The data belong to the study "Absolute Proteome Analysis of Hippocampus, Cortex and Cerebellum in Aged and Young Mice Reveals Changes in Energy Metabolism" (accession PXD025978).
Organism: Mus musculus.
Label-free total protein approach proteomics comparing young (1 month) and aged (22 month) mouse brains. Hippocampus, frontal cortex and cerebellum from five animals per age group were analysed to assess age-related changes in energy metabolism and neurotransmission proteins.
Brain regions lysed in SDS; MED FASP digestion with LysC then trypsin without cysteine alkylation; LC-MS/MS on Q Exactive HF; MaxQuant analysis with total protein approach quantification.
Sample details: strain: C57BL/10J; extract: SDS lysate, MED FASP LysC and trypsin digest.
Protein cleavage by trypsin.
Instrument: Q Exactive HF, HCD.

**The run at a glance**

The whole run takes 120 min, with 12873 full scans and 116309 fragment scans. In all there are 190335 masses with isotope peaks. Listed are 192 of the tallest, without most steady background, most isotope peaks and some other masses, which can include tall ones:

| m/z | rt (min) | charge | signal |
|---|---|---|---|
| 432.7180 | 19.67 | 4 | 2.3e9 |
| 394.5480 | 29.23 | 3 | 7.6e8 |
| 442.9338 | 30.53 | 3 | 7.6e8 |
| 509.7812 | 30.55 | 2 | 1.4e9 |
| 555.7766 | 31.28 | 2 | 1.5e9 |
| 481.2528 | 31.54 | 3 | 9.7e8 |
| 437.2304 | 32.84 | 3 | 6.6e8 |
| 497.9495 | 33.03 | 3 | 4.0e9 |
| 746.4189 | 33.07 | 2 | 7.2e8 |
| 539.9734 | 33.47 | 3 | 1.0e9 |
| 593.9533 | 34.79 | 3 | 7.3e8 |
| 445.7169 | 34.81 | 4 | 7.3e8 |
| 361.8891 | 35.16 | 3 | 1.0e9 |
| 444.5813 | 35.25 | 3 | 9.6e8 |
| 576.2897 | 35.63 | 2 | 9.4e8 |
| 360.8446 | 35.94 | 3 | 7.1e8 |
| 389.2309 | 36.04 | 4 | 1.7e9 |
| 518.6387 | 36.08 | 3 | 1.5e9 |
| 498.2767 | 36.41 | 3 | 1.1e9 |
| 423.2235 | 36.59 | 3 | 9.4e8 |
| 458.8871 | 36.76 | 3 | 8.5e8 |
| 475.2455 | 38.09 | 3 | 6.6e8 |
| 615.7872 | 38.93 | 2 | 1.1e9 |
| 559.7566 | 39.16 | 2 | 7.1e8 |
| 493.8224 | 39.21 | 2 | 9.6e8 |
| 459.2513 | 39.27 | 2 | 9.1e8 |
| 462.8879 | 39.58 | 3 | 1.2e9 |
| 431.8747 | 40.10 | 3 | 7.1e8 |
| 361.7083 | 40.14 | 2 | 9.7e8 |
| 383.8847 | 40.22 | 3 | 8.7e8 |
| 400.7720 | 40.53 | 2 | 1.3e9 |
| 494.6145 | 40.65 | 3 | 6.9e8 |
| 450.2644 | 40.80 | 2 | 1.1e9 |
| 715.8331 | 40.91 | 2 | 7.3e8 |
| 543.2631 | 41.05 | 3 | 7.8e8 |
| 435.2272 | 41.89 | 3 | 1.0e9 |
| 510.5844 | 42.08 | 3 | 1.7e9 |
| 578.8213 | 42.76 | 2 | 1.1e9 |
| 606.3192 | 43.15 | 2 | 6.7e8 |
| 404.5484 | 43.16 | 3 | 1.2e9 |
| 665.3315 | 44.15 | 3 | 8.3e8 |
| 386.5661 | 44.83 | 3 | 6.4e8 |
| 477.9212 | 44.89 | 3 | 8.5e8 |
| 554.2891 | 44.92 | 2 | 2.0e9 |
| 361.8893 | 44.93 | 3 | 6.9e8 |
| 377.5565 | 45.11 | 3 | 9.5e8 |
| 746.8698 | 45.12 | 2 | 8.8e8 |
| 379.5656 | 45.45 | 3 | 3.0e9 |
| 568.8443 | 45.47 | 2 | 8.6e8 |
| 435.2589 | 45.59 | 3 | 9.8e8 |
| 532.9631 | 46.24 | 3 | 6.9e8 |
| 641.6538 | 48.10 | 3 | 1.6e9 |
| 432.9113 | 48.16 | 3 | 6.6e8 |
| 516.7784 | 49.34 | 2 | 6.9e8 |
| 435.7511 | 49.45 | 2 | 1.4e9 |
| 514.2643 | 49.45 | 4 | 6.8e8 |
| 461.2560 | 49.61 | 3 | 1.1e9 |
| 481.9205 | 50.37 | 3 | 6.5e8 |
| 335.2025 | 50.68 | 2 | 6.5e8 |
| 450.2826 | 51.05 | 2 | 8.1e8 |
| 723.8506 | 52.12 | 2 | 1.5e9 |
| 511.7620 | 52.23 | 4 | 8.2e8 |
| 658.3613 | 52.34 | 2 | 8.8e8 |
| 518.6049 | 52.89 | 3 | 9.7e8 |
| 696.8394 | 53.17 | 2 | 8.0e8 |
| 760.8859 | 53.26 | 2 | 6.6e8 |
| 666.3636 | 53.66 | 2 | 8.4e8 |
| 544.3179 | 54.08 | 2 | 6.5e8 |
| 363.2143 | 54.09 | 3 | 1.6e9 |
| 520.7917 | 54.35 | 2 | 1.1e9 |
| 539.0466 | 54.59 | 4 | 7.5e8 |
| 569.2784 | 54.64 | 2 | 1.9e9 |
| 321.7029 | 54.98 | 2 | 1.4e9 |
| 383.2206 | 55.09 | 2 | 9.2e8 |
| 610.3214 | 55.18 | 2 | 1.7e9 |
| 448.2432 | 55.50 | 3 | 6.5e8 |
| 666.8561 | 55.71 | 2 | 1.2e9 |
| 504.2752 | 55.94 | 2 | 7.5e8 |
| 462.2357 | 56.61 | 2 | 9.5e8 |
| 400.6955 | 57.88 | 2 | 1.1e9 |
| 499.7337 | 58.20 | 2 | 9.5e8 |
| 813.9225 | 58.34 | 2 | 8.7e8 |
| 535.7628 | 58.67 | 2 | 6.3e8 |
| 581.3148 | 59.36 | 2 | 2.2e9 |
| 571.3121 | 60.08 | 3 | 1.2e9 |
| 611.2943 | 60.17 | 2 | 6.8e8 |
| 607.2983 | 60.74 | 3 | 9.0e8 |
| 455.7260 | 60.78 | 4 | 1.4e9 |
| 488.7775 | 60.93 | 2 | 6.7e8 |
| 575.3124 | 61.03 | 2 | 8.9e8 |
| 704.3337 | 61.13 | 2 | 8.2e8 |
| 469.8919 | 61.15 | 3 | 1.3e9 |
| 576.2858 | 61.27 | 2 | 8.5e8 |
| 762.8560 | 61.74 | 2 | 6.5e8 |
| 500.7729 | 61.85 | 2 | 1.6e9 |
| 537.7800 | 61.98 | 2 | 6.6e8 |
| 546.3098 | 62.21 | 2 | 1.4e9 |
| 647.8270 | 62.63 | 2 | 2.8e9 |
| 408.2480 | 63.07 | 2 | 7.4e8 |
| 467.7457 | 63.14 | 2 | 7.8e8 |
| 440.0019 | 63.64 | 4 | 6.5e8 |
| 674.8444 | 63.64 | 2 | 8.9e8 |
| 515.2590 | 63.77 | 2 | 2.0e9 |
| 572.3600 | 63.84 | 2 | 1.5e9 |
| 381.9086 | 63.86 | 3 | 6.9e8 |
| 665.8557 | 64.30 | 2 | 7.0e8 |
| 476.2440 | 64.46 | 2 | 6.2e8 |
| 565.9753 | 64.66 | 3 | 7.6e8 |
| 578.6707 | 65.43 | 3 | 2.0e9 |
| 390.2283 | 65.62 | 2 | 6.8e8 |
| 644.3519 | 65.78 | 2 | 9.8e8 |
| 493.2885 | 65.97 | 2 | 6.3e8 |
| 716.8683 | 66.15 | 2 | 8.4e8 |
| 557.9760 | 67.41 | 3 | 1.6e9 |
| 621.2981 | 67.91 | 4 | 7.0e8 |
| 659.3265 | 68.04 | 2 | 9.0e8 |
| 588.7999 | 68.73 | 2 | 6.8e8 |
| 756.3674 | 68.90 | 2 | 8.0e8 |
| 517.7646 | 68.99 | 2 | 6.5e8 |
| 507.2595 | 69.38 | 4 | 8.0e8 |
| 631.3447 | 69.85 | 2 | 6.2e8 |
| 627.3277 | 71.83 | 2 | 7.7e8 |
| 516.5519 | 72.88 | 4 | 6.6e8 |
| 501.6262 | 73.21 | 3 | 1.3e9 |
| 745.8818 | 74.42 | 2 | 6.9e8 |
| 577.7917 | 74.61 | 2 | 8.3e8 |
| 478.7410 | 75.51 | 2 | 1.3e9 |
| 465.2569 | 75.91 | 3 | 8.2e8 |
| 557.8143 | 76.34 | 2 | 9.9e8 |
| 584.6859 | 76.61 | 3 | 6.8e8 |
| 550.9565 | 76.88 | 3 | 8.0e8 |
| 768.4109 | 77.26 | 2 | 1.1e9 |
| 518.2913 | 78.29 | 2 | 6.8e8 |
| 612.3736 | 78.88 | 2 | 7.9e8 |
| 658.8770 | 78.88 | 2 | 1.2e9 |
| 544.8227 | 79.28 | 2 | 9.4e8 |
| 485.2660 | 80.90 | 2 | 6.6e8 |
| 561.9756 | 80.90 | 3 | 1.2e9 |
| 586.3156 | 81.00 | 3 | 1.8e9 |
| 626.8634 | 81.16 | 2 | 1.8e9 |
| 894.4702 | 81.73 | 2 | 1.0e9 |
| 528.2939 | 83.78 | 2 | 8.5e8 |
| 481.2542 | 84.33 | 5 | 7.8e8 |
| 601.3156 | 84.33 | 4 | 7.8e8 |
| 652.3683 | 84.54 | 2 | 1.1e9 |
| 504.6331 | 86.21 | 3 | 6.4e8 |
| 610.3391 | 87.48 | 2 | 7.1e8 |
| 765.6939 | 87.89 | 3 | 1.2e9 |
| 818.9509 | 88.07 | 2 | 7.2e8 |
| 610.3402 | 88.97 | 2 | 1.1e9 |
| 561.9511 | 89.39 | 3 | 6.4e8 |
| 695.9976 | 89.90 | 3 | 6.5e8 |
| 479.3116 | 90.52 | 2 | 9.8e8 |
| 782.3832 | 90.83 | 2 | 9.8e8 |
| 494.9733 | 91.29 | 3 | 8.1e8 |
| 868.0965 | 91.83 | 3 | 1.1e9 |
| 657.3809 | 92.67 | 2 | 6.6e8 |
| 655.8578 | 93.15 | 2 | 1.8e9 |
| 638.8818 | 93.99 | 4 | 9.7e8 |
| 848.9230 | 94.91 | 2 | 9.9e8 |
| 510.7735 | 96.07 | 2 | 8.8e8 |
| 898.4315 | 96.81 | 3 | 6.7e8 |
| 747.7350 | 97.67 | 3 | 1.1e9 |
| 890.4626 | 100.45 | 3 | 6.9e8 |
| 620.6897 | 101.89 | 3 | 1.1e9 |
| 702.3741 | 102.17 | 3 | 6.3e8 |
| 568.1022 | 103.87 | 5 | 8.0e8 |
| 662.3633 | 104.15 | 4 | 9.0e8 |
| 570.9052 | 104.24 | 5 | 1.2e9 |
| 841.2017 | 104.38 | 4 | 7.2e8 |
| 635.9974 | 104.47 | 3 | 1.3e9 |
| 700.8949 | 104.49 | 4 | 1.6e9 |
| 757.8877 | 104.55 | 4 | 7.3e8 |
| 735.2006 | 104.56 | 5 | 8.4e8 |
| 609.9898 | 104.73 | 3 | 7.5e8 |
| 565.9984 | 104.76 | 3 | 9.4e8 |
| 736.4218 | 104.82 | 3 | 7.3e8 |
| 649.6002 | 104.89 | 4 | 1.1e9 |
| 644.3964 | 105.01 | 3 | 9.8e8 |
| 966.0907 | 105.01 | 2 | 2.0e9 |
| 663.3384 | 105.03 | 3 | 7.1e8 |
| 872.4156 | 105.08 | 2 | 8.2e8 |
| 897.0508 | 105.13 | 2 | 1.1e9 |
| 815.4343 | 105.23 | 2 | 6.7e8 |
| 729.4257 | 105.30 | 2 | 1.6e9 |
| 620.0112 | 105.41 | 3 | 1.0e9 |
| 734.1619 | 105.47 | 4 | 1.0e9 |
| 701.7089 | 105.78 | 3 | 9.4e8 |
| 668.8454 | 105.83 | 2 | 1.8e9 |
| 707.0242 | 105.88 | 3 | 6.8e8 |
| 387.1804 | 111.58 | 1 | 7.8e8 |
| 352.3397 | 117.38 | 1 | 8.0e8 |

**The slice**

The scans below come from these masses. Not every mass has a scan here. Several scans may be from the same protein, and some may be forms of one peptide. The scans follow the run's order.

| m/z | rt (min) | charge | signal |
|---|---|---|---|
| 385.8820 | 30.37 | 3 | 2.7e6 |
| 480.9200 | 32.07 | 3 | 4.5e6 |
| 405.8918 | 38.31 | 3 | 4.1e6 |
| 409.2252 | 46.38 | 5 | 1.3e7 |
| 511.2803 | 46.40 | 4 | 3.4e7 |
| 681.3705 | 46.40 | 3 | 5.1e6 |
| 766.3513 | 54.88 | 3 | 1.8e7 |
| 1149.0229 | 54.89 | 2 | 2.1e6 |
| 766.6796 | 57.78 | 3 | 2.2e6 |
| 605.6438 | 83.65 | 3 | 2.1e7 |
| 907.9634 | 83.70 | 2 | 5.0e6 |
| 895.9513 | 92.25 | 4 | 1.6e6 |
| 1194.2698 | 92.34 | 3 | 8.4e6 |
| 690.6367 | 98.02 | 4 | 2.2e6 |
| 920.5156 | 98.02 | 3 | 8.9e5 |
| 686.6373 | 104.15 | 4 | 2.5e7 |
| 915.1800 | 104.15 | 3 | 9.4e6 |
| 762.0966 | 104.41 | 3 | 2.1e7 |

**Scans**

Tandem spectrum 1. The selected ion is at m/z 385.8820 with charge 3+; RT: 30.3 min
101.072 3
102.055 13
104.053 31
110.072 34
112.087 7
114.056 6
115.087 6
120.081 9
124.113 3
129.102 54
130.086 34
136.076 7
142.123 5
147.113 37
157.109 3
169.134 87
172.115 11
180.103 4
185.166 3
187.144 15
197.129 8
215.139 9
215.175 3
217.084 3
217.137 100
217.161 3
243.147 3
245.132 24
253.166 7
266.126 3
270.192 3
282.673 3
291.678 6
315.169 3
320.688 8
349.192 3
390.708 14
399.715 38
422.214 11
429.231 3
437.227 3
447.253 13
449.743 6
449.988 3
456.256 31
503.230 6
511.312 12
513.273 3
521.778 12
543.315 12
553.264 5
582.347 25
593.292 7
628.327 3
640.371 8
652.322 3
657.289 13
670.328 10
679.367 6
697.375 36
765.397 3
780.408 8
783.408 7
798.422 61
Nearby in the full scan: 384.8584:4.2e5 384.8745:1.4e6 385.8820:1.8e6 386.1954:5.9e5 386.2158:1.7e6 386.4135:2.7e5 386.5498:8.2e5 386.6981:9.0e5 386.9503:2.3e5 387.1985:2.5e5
Peak annotations:
* 104.053 = imm M
* 110.072 = imm H
* 112.087 = imm R-NH3
* 129.102 = y1-H2O
* 130.086 = y1-NH3
* 147.113 = y1
* 187.144 = IT-CO internal
* 197.129 = IT-H2O internal
* 215.139 = IT internal
* 217.084 = TD internal
* 217.137 = a2
* 245.132 = b2
* 291.678 = y5 2+
* 349.192 = y6 2+
* 390.708 = y7-H2O 2+
* 399.715 = y7 2+
* 447.253 = y8-H2O 2+
* 456.256 = y8 2+
* 511.312 = y4
* 521.778 = y9 2+
* 582.347 = y5
* 679.367 = y6-H2O
* 697.375 = y6
* 780.408 = y7-H2O
* 798.422 = y7
Putative peptide: LMITDAARHK 0.99

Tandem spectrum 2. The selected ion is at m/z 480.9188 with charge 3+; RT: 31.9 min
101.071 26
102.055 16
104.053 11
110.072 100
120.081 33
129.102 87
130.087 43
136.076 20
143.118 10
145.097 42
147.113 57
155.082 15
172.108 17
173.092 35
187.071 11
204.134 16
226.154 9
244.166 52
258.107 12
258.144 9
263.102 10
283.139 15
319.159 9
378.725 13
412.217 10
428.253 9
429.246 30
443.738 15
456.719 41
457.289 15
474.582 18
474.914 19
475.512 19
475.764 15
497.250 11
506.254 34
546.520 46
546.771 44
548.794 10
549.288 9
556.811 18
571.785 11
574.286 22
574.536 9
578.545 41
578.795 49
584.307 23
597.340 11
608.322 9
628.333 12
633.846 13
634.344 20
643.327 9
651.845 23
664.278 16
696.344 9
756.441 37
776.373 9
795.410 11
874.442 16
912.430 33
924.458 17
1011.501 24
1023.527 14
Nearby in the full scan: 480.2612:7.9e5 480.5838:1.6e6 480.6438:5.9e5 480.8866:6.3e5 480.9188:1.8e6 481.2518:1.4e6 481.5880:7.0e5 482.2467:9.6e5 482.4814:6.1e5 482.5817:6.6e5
Peak annotations:
* 101.071 = imm Q
* 102.055 = imm E
* 110.072 = imm H
* 120.081 = imm F
* 129.102 = y1-H2O
* 130.087 = y1-NH3
* 147.113 = y1
* 258.144 = y2-NH3
* 283.139 = PGQ internal
* 412.217 = y4-NH3
* 429.246 = y4
* 456.719 = b8 2+
* 474.582 = parent-H2O 3+
* 474.914 = parent-NH3 3+
* 497.250 = b9-H2O 2+
* 506.254 = b9 2+
* 574.286 = b11-H2O 2+
* 608.322 = y11 2+
* 643.327 = y12-NH3 2+
* 651.845 = y12 2+
* 912.430 = b8
* 1011.501 = b9
Putative peptide: HSARFSPEVPGQK via the M+1 peak 0.75

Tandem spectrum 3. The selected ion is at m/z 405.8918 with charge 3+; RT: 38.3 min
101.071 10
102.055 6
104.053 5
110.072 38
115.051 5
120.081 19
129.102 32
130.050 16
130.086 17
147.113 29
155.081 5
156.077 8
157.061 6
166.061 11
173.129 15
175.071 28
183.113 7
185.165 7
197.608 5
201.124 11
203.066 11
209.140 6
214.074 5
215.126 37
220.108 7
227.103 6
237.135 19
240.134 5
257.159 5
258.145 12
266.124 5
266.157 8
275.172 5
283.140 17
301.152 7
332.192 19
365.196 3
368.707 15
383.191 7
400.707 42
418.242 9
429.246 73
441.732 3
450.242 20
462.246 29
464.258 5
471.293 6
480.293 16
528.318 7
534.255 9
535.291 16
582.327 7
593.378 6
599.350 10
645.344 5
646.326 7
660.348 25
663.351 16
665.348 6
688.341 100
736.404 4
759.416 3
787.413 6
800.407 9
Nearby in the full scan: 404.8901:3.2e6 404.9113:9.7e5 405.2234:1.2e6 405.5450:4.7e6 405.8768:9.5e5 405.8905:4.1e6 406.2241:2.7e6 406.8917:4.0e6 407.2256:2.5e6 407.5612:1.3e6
Peak annotations:
* 101.071 = imm Q
* 102.055 = imm E
* 120.081 = imm F
* 129.102 = y1-H2O
* 130.086 = y1-NH3
* 147.113 = y1
* 155.081 = PG internal
* 215.126 = y4 2+
* 227.103 = PE internal
* 257.159 = y2-H2O
* 258.145 = y2-NH3
* 275.172 = y2
* 283.140 = PGQ internal
* 332.192 = y3
* 368.707 = y7-H2O 2+
* 383.191 = EVPG internal
* 429.246 = y4
* 462.246 = b4
* 528.318 = y5
* 660.348 = a6
* 688.341 = b6
* 736.404 = y7-H2O
* 759.416 = a7
* 787.413 = b7
Putative peptide: ARFSPEVPGQK 0.90

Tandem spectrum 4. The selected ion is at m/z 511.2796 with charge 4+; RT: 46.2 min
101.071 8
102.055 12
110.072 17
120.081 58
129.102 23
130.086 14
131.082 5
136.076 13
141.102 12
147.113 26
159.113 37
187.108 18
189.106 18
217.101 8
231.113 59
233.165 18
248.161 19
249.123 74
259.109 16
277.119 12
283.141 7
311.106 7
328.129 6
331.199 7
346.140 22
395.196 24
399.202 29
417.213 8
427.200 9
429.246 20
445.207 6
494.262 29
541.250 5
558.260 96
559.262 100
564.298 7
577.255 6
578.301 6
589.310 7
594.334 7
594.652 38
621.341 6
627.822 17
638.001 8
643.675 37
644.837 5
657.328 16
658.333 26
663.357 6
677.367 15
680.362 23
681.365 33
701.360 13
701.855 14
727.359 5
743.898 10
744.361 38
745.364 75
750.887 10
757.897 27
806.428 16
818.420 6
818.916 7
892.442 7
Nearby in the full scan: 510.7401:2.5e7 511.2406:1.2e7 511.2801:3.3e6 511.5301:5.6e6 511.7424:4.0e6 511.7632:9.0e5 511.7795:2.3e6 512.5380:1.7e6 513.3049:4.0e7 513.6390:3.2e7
Peak annotations:
* 101.071 = imm Q
* 102.055 = imm E
* 110.072 = imm H
* 120.081 = imm F
* 129.102 = y1-H2O
* 130.086 = y1-NH3
* 147.113 = y1
* 233.165 = a2
* 283.141 = PGQ internal
* 429.246 = y4
* 564.298 = y10-NH3 2+
* 594.652 = y16 3+
* 643.675 = y17 3+
* 681.365 = parent 3+
* 757.897 = b13 2+
Putative peptide: LFVSRHSARFSPEVPGQK 0.90

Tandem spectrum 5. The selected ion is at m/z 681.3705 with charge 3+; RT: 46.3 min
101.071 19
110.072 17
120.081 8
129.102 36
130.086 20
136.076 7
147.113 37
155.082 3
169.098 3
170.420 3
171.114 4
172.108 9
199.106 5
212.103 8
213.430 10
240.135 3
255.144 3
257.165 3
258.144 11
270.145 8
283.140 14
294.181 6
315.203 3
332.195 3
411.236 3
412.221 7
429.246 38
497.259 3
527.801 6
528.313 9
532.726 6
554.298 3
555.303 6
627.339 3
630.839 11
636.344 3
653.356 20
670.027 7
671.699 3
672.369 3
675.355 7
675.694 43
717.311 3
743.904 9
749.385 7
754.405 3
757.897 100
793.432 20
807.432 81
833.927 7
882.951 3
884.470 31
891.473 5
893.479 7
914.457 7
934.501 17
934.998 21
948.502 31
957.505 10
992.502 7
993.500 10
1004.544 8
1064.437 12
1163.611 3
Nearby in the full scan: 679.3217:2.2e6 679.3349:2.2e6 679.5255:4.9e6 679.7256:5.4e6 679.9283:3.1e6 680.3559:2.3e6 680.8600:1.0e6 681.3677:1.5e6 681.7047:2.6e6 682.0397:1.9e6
The same neutral mass as scan 4, at another charge and at about the same time. Shared peaks include that scan's b13 2+, y1 and y4.
Peak annotations:
* 101.071 = imm Q
* 110.072 = imm H
* 120.081 = imm F
* 129.102 = y1-H2O
* 130.086 = y1-NH3
* 147.113 = y1
* 155.082 = PG internal
* 258.144 = y2-NH3
* 283.140 = PGQ internal
* 332.195 = y3
* 411.236 = y4-H2O
* 412.221 = y4-NH3
* 429.246 = y4
* 527.801 = b9 2+
* 528.313 = y5
* 636.344 = b11-NH3 2+
* 675.694 = parent-NH3 3+
* 749.385 = b13-NH3 2+
* 754.405 = y7
* 757.897 = b13 2+
* 807.432 = b14 2+
* 882.951 = y16-NH3 2+
* 884.470 = b16 2+
* 891.473 = y16 2+
* 948.502 = b17 2+
Putative peptide: LFVSRHSARFSPEVPGQK 0.90

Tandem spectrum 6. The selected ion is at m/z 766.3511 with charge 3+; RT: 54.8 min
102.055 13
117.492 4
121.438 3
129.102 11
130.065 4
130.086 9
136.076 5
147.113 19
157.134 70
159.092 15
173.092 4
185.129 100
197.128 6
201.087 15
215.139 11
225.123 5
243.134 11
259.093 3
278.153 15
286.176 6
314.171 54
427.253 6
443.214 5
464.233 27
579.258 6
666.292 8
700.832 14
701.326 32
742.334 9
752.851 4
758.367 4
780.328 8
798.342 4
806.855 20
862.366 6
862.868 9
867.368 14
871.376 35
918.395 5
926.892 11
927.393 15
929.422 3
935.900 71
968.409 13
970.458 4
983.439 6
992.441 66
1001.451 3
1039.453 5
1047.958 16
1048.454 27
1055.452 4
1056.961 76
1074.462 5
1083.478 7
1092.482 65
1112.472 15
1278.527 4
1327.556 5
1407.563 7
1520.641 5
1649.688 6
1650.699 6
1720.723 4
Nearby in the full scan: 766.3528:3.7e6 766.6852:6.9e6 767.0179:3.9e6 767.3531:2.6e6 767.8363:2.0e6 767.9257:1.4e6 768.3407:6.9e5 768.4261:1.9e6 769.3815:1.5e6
Peak annotations:
* 102.055 = imm E
* 129.102 = y1-H2O
* 130.086 = y1-NH3
* 147.113 = y1
* 157.134 = a2
* 159.092 = imm W
* 173.092 = AE-CO internal
* 185.129 = b2
* 201.087 = AE internal
* 215.139 = EL-CO internal
* 225.123 = EL-H2O internal
* 243.134 = EL internal
* 259.093 = EE internal
* 278.153 = y2
* 286.176 = a3
* 314.171 = b3
* 427.253 = b4
* 443.214 = AELE internal
* 464.233 = y3
* 579.258 = y4
* 666.292 = y5
* 742.334 = y13 2+
* 780.328 = y6
* 798.342 = y14-NH3 2+
* 806.855 = y14 2+
* 862.366 = y15-H2O 2+
* 862.868 = y15-NH3 2+
* 867.368 = y7
* 871.376 = y15 2+
* 926.892 = y16-H2O 2+
* 927.393 = y16-NH3 2+
* 935.900 = y16 2+
* 968.409 = y8
* 983.439 = y17-H2O 2+
* 992.441 = y17 2+
* 1001.451 = b18-H2O 2+
* 1047.958 = y18-H2O 2+
* 1048.454 = y18-NH3 2+
* 1055.452 = y9
* 1056.961 = y18 2+
* 1083.478 = y19-H2O 2+
* 1092.482 = y19 2+
* 1112.472 = y10
* 1327.556 = y12
Putative peptide: IAELEEERSQGSTSNSDWMK 0.99

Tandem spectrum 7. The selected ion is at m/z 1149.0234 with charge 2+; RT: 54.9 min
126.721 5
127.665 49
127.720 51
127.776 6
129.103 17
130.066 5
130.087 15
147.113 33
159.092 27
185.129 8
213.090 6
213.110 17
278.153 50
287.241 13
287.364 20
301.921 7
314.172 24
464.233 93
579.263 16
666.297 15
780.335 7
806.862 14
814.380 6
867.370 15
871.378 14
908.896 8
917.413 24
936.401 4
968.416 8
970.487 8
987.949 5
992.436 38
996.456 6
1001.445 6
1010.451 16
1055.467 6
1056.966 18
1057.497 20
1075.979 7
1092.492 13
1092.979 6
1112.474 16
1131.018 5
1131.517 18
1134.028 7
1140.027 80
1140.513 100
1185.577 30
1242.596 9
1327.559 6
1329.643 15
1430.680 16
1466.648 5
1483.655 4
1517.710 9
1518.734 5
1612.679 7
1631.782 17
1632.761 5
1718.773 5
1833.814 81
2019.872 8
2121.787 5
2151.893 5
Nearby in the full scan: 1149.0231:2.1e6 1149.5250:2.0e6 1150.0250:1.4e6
Same neutral mass as scan 6, at another charge and at about the same time. Recurring here: scan 6's y8, y10, y12, y14 2+, y15 2+, y17 2+, y18 2+ and y19 2+.
Peak annotations:
* 129.103 = y1-H2O
* 130.087 = y1-NH3
* 147.113 = y1
* 159.092 = imm W
* 185.129 = b2
* 278.153 = y2
* 314.172 = b3
* 464.233 = y3
* 579.263 = y4
* 666.297 = y5
* 780.335 = y6
* 806.862 = y14 2+
* 814.380 = b7
* 867.370 = y7
* 871.378 = y15 2+
* 908.896 = b17-NH3 2+
* 917.413 = b17 2+
* 968.416 = y8
* 970.487 = b8
* 992.436 = y17 2+
* 1001.445 = b18-H2O 2+
* 1010.451 = b18 2+
* 1056.966 = y18 2+
* 1075.979 = b19 2+
* 1092.492 = y19 2+
* 1112.474 = y10
* 1140.027 = parent-H2O 2+
* 1140.513 = parent-NH3 2+
* 1185.577 = b10
* 1242.596 = b11
* 1327.559 = y12
* 1329.643 = b12
* 1430.680 = b13
* 1466.648 = y13-NH3
* 1483.655 = y13
* 1517.710 = b14
* 1718.773 = b16
* 1833.814 = b17
* 2019.872 = b18
Putative peptide: IAELEEERSQGSTSNSDWMK 0.99

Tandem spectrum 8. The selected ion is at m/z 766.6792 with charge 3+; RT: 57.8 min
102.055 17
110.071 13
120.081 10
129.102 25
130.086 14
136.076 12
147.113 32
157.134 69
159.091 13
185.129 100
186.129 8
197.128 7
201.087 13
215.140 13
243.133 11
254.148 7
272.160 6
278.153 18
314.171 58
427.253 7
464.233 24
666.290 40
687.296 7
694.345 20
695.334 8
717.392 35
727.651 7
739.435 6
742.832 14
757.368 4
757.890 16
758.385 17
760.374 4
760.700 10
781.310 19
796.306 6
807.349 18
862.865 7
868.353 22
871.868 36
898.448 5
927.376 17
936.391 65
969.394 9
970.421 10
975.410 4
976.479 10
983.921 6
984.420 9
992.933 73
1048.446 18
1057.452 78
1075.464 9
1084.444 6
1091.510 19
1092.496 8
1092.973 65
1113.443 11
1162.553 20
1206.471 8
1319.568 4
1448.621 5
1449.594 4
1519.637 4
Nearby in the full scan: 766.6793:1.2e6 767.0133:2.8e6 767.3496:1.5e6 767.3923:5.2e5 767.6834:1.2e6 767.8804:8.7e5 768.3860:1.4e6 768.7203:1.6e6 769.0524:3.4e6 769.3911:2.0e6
Compared with scan 7, this peptide measures about 0.98 Da heavier. Recurring here: scan 7's b2, b3, y1, y2, y3 and y5. Moved by the same mass, divided by the ion's charge: that scan's y6 to 781.310, y7 to 868.353, y8 to 969.394, y10 to 1113.443, y14 2+ to 807.349.
Peak annotations:
* 102.055 = imm E
* 129.102 = y1-H2O
* 130.086 = y1-NH3
* 147.113 = y1
* 157.134 = a2
* 159.091 = imm W
* 185.129 = b2
* 201.087 = AE internal
* 215.140 = EL-CO internal
* 243.133 = EL internal
* 278.153 = y2
* 314.171 = b3
* 427.253 = b4
* 464.233 = y3
* 666.290 = y5
* 742.832 = y13 2+
* 781.310 = y6
* 807.349 = y14 2+
* 862.865 = y15-H2O 2+
* 868.353 = y7
* 871.868 = y15 2+
* 927.376 = y16-H2O 2+
* 936.391 = y16 2+
* 969.394 = y8
* 983.921 = y17-H2O 2+
* 984.420 = y17-NH3 2+
* 992.933 = y17 2+
* 1048.446 = y18-H2O 2+
* 1057.452 = y18 2+
* 1092.973 = y19 2+
* 1113.443 = y10
Putative peptide: IAELEEERSQGSTSN[+0.9840]SDWMK 0.99

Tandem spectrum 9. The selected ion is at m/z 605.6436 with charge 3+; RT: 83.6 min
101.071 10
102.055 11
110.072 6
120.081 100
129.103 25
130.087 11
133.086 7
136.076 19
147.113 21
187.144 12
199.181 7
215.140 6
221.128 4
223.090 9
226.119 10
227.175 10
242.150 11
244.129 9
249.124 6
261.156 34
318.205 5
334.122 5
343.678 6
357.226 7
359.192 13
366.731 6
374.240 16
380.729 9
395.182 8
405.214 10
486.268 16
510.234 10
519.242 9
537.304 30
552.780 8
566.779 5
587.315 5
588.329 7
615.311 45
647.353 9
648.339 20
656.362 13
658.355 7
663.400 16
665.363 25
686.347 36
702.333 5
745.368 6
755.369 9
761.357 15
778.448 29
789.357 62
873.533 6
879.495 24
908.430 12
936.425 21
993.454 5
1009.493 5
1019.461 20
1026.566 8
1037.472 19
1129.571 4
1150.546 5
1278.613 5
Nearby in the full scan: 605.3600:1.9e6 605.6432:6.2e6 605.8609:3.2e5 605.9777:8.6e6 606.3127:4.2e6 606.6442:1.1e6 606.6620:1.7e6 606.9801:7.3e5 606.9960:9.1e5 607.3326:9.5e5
Peak annotations:
* 101.071 = imm Q
* 102.055 = imm E
* 120.081 = imm F
* 129.103 = y1-H2O
* 130.087 = y1-NH3
* 136.076 = imm Y
* 147.113 = y1
* 187.144 = TL-CO internal
* 215.140 = TL internal
* 221.128 = FT-CO internal
* 242.150 = LQ internal
* 244.129 = y2-NH3
* 249.124 = FT internal
* 261.156 = y2
* 343.678 = b6 2+
* 357.226 = b3
* 374.240 = y3
* 395.182 = b7 2+
* 405.214 = LQY internal
* 486.268 = b4
* 510.234 = b9-H2O 2+
* 519.242 = b9 2+
* 537.304 = y4
* 566.779 = b10-H2O 2+
* 587.315 = a5
* 615.311 = b5
* 648.339 = y5-NH3
* 658.355 = a6
* 665.363 = y5
* 686.347 = b6
* 761.357 = a7
* 778.448 = y6
* 789.357 = b7
* 879.495 = y7
* 908.430 = a8
* 936.425 = b8
* 1019.461 = b9-H2O
* 1026.566 = y8
* 1037.472 = b9
* 1129.571 = y9
* 1278.613 = b11
Putative peptide: RSIEEACFTLQYLNK 0.99

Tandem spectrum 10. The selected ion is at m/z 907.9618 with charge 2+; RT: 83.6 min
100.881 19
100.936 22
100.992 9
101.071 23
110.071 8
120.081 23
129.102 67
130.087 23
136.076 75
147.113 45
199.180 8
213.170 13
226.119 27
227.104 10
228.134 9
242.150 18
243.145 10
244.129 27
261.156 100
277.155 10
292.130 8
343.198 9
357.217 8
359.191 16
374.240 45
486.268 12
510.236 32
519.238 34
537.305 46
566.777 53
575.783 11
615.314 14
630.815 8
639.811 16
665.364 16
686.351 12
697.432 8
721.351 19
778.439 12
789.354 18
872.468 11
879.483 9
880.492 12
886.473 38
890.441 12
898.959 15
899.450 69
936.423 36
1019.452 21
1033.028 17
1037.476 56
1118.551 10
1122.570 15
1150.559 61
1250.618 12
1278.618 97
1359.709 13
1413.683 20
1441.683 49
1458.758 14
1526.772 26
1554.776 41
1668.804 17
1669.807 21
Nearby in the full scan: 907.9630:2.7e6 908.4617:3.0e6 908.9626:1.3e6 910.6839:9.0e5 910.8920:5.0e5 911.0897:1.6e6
The same neutral mass as scan 9, in a different charge state and at about the same time. Recurring here: that scan's b11, y1, y2, y3, y4, y5, y6 and y7.
Peak annotations:
* 101.071 = imm Q
* 120.081 = imm F
* 129.102 = y1-H2O
* 130.087 = y1-NH3
* 136.076 = imm Y
* 147.113 = y1
* 228.134 = LN internal
* 242.150 = LQ internal
* 243.145 = y2-H2O
* 244.129 = y2-NH3
* 261.156 = y2
* 277.155 = YL internal
* 292.130 = QY internal
* 343.198 = TLQ internal
* 357.217 = y3-NH3
* 374.240 = y3
* 486.268 = b4
* 510.236 = b9-H2O 2+
* 519.238 = b9 2+
* 537.305 = y4
* 566.777 = b10-H2O 2+
* 575.783 = b10 2+
* 615.314 = b5
* 630.815 = b11-H2O 2+
* 639.811 = b11 2+
* 665.364 = y5
* 686.351 = b6
* 721.351 = b12 2+
* 778.439 = y6
* 789.354 = b7
* 879.483 = y7
* 898.959 = parent-H2O 2+
* 899.450 = parent-NH3 2+
* 936.423 = b8
* 1019.452 = b9-H2O
* 1037.476 = b9
* 1122.570 = a10
* 1150.559 = b10
* 1250.618 = a11
* 1278.618 = b11
* 1413.683 = a12
* 1441.683 = b12
* 1526.772 = a13
* 1554.776 = b13
* 1668.804 = b14
* 1669.807 = b14 M+1
Putative peptide: RSIEEACFTLQYLNK 0.99

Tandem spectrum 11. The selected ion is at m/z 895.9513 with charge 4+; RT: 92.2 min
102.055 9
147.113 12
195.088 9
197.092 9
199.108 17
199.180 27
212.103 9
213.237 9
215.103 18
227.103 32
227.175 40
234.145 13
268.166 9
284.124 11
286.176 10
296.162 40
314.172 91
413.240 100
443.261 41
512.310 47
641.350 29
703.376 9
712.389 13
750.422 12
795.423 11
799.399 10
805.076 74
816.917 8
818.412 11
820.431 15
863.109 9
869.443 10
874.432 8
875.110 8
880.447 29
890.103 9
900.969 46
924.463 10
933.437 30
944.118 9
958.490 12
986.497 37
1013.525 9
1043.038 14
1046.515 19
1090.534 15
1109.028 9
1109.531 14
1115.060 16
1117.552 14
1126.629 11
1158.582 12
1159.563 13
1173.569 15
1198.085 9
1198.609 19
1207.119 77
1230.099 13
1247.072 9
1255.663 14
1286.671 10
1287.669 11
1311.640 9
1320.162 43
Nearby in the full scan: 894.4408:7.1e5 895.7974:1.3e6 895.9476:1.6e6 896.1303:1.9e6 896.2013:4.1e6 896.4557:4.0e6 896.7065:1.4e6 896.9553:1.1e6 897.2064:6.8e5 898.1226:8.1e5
Peak annotations:
* 102.055 = imm E
* 147.113 = y1
* 197.092 = b2-H2O
* 199.108 = EP-CO internal
* 212.103 = NP internal
* 215.103 = b2
* 227.103 = EP internal
* 234.145 = y2
* 286.176 = a3
* 296.162 = b3-H2O
* 314.172 = b3
* 413.240 = b4
* 512.310 = b5
* 641.350 = b6
* 712.389 = b7
* 795.423 = b8-H2O
* 805.076 = y24 3+
* 816.917 = y15 2+
* 880.447 = y26 3+
* 900.969 = y17 2+
* 924.463 = b9-H2O
* 986.497 = y19 2+
* 1043.038 = y20 2+
* 1115.060 = y22 2+
* 1158.582 = y23 2+
* 1198.609 = y24-NH3 2+
* 1207.119 = y24 2+
* 1286.671 = y11
* 1287.669 = y11 M+1
* 1311.640 = y26-NH3 2+
* 1320.162 = y26 2+
Putative peptide: [+42.0106]-ATVVVEATEPEPSGSIGNPAASTSPSLSHRFLDSK 0.99
Likely co-fragmented peptide: LLIEMEQRLEQGQAIDDLM[+15.9949]PAQK, 3+, precursor 895.80. Ions: b2 227.175, y4 443.261, y7 818.412, y8 933.437, y9 1046.515, y10 1117.552, b9 1126.629

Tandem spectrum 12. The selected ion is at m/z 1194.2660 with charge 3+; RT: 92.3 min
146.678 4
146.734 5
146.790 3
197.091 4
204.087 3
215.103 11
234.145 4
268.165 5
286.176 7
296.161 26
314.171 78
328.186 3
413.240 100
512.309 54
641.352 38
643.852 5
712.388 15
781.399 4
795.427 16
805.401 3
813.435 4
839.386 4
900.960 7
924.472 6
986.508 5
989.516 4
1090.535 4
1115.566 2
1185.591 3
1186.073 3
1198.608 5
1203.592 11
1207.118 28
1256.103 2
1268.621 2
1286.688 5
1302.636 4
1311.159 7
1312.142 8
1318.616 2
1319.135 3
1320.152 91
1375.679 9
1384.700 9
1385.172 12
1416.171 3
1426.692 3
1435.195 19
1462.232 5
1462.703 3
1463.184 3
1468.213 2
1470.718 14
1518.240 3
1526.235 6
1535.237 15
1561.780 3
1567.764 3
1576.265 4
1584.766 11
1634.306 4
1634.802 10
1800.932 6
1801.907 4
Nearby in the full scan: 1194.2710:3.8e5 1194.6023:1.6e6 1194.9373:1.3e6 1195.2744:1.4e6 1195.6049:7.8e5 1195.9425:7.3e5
The same neutral mass as scan 11, in a different charge state and at about the same time. The peaks in common include scan 11's b6, b7, y2, y11, y17 2+, y19 2+, y24 2+ and y26 2+.
Peak annotations:
* 197.091 = b2-H2O
* 215.103 = b2
* 234.145 = y2
* 286.176 = a3
* 296.161 = b3-H2O
* 314.171 = b3
* 328.186 = VVE internal
* 413.240 = b4
* 512.309 = b5
* 641.352 = b6
* 643.852 = y11 2+
* 712.388 = b7
* 781.399 = y14 2+
* 795.427 = b8-H2O
* 813.435 = b8
* 900.960 = y17 2+
* 924.472 = b9-H2O
* 986.508 = y19 2+
* 989.516 = y8
* 1198.608 = y24-NH3 2+
* 1207.118 = y24 2+
* 1286.688 = y11
* 1311.159 = y26-H2O 2+
* 1320.152 = y26 2+
* 1375.679 = y27-H2O 2+
* 1384.700 = y27 2+
* 1426.692 = y28-NH3 2+
* 1435.195 = y28 2+
* 1462.232 = y29-NH3 2+
* 1470.718 = y29 2+
* 1526.235 = y30-H2O 2+
* 1535.237 = y30 2+
* 1561.780 = y14
* 1576.265 = y31-NH3 2+
* 1584.766 = y31 2+
* 1634.306 = y32 2+
* 1634.802 = y32 2+ M+1
* 1800.932 = y17
Putative peptide: [+42.0106]-ATVVVEATEPEPSGSIGNPAASTSPSLSHRFLDSK 0.90

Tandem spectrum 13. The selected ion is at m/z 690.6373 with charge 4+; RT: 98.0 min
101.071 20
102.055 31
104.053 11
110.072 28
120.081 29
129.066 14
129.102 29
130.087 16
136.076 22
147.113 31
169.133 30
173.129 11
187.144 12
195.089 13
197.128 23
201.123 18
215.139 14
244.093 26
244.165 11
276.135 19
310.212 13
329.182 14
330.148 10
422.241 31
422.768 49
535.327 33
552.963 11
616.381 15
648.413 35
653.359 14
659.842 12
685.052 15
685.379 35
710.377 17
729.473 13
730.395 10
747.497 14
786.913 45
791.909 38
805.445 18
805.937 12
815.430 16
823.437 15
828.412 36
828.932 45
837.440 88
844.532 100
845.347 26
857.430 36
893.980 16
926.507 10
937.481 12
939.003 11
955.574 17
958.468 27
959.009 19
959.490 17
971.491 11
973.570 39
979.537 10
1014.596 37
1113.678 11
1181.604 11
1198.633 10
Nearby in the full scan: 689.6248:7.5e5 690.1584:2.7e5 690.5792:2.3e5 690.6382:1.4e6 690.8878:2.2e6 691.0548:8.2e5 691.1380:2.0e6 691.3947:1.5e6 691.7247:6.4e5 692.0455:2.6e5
Peak annotations:
* 101.071 = imm Q
* 102.055 = imm E
* 104.053 = imm M
* 120.081 = imm F
* 129.102 = y1-H2O
* 130.087 = y1-NH3
* 147.113 = y1
* 169.133 = PV-CO internal
* 173.129 = a2
* 187.144 = TI-CO internal
* 197.128 = PV internal
* 201.123 = b2
* 215.139 = TI internal
* 276.135 = M[+15.9949]K internal
* 310.212 = PVI internal
* 329.182 = NTI internal
* 330.148 = b3-H2O
* 422.241 = y3
* 422.768 = y7 2+
* 535.327 = y4
* 648.413 = y5
* 786.913 = b14 2+
* 828.932 = b15-NH3 2+
* 837.440 = b15 2+
* 844.532 = y7
* 893.980 = b16 2+
* 973.570 = y8
* 1198.633 = b10-NH3
Putative peptide: LSM[+15.9949]KPEPLFRSVGNTIEPVILFQK 0.90

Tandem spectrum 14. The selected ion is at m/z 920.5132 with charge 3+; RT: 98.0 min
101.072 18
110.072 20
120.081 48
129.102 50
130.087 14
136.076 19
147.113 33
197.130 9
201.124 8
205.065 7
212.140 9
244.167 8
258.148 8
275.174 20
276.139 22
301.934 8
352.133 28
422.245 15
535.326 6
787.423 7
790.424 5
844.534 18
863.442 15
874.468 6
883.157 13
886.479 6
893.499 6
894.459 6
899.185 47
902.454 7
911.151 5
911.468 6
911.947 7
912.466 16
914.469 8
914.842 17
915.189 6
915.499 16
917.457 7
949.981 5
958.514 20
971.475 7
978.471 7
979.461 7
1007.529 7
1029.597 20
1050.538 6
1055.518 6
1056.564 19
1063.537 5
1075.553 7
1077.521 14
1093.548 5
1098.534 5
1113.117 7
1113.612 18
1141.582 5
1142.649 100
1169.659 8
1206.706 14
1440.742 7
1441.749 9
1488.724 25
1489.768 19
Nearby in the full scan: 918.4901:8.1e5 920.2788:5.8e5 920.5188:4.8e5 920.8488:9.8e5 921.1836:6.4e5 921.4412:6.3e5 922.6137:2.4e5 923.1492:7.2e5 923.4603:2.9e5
Same neutral mass as scan 13, in a different charge state and at about the same time. The peaks in common include that scan's b2, y1, y3, y4 and y7.
Peak annotations:
* 101.072 = imm Q
* 120.081 = imm F
* 129.102 = y1-H2O
* 130.087 = y1-NH3
* 147.113 = y1
* 197.130 = PV internal
* 201.124 = b2
* 258.148 = y2-NH3
* 275.174 = y2
* 276.139 = M[+15.9949]K internal
* 422.245 = y3
* 535.326 = y4
* 844.534 = y7
* 899.185 = parent-CH4SO 3+
* 914.842 = parent-NH3 3+
* 949.981 = b17-NH3 2+
* 958.514 = b17 2+
* 1029.597 = y18 2+
* 1056.564 = b19 2+
* 1113.117 = b20 2+
* 1113.612 = b20 2+ M+1
* 1142.649 = y20 2+
* 1169.659 = b21 2+
* 1206.706 = y21 2+
* 1441.749 = b13-NH3
Putative peptide: LSM[+15.9949]KPEPLFRSVGNTIEPVILFQK 0.90

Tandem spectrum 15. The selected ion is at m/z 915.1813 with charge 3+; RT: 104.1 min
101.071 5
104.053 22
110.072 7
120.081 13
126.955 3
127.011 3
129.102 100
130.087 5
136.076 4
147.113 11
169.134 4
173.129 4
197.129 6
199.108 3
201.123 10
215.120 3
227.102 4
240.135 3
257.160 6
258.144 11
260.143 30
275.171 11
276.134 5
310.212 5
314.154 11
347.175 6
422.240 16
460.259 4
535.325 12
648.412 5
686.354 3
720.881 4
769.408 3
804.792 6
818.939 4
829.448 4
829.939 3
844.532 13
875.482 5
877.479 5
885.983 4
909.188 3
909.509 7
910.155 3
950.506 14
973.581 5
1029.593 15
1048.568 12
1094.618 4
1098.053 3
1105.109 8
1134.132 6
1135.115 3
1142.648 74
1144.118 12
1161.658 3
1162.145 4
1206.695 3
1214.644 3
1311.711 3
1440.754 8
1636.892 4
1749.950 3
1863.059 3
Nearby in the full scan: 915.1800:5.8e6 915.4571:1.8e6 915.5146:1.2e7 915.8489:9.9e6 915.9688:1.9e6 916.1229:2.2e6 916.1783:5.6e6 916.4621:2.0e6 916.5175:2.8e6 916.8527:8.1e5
Compared with scan 14, this peptide measures about 16.00 Da lighter. The peaks in common include scan 14's y1, y2, y3, y4, y7, y18 2+, y20 2+ and y21 2+. Shifted by that mass, divided by the ion's charge: that scan's b17 2+ to 950.506, b19 2+ to 1048.568, b20 2+ to 1105.109, b21 2+ to 1161.658.
Peak annotations:
* 101.071 = imm Q
* 104.053 = imm M
* 120.081 = imm F
* 129.102 = y1-H2O
* 130.087 = y1-NH3
* 147.113 = y1
* 169.134 = PV-CO internal
* 173.129 = a2
* 197.129 = PV internal
* 199.108 = PE-CO internal
* 201.123 = b2
* 227.102 = PE internal
* 257.160 = y2-H2O
* 258.144 = y2-NH3
* 260.143 = MK internal
* 275.171 = y2
* 276.134 = FQ internal
* 310.212 = PVI internal
* 314.154 = b3-H2O
* 347.175 = SMK internal
* 422.240 = y3
* 460.259 = b4
* 535.325 = y4
* 648.412 = y5
* 686.354 = b6
* 804.792 = y21 3+
* 829.448 = b15 2+
* 844.532 = y7
* 877.479 = b16-NH3 2+
* 885.983 = b16 2+
* 909.188 = parent-H2O 3+
* 909.509 = parent-NH3 3+
* 950.506 = b17 2+
* 973.581 = y8
* 1029.593 = y18 2+
* 1048.568 = b19 2+
* 1105.109 = b20 2+
* 1134.132 = y20-NH3 2+
* 1142.648 = y20 2+
* 1161.658 = b21 2+
* 1206.695 = y21 2+
Putative peptide: LSMKPEPLFRSVGNTIEPVILFQK 0.99

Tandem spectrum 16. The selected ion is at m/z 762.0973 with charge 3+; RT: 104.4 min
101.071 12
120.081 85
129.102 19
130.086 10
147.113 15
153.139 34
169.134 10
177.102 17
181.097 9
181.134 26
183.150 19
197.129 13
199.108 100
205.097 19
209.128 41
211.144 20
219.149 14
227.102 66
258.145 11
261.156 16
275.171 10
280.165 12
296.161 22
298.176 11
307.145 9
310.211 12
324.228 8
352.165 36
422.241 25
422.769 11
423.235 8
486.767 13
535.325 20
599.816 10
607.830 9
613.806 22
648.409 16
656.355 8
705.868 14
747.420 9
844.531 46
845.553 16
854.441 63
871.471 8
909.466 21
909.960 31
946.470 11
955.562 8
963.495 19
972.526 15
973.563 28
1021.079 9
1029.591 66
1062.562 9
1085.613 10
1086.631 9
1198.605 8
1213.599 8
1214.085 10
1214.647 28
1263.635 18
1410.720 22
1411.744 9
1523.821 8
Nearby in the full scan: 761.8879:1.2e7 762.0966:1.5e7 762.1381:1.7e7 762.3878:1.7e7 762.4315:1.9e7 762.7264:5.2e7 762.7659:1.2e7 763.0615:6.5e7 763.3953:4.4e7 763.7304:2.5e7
Against scan 15, this peptide measures about 459.25 Da lighter. The peaks in common include scan 15's y1, y2, y3, y4, y5, y7, y8 and y18 2+. Moved by the same mass, divided by the ion's charge: that scan's b6 to 227.102 (b2 here), b15 2+ to 599.816 (b11 2+ here), b16 2+ to 656.355 (b12 2+ here).
Peak annotations:
* 101.071 = imm Q
* 120.081 = imm F
* 129.102 = y1-H2O
* 130.086 = y1-NH3
* 147.113 = y1
* 169.134 = PV-CO internal
* 183.150 = PL-CO internal
* 197.129 = PV internal
* 199.108 = a2
* 211.144 = PL internal
* 227.102 = b2
* 258.145 = y2-NH3
* 275.171 = y2
* 296.161 = a3
* 310.211 = PVI internal
* 422.241 = y3
* 422.769 = y7 2+
* 535.325 = y4
* 599.816 = b11 2+
* 648.409 = y5
* 656.355 = b12 2+
* 844.531 = y7
* 955.562 = y8-H2O
* 973.563 = y8
* 1021.079 = y18-NH3 2+
* 1029.591 = y18 2+
* 1085.613 = y19-NH3 2+
Putative peptide: PEPLFRSVGNTIEPVILFQK 0.90

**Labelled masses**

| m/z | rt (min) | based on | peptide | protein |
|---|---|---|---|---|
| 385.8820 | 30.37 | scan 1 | LMITDAARHK | Map1b |
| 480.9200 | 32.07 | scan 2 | HSARFSPEVPGQK via the M+1 peak (uncertain) | Map1b, if the peptide is right |
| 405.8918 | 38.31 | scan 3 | ARFSPEVPGQK | Map1b |
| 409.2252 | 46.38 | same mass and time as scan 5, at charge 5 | LFVSRHSARFSPEVPGQK | Map1b |
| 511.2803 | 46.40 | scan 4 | LFVSRHSARFSPEVPGQK | Map1b |
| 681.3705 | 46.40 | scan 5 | LFVSRHSARFSPEVPGQK | Map1b |
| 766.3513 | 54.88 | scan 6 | IAELEEERSQGSTSNSDWMK | Map1b |
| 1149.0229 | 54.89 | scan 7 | IAELEEERSQGSTSNSDWMK | Map1b |
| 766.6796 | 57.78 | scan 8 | IAELEEERSQGSTSN[+0.9840]SDWMK | Map1b |
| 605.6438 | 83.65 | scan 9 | RSIEEACFTLQYLNK | Map1b |
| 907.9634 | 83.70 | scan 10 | RSIEEACFTLQYLNK | Map1b |
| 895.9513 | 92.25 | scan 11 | [+42.0106]-ATVVVEATEPEPSGSIGNPAASTSPSLSHRFLDSK | Map1b |
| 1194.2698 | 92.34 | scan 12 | [+42.0106]-ATVVVEATEPEPSGSIGNPAASTSPSLSHRFLDSK | Map1b |
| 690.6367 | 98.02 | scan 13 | LSM[+15.9949]KPEPLFRSVGNTIEPVILFQK | Map1b |
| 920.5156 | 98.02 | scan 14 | LSM[+15.9949]KPEPLFRSVGNTIEPVILFQK | Map1b |
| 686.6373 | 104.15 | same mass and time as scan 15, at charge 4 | LSMKPEPLFRSVGNTIEPVILFQK | Map1b |
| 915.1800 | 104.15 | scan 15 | LSMKPEPLFRSVGNTIEPVILFQK | Map1b |
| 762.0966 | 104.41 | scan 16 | PEPLFRSVGNTIEPVILFQK | Map1b |

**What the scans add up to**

- Scans 1, 3, 4, 5, 6, 7, 8, 9, 10, 11, 12, 13, 14, 15 and 16: 8 peptides of Microtubule-associated protein 1B (Map1b, P14873). These scans cover residues 2-36, 81-98, 126-135, 328-347 and 376-414 of its 2464 residues. Scan 2 may belong here too.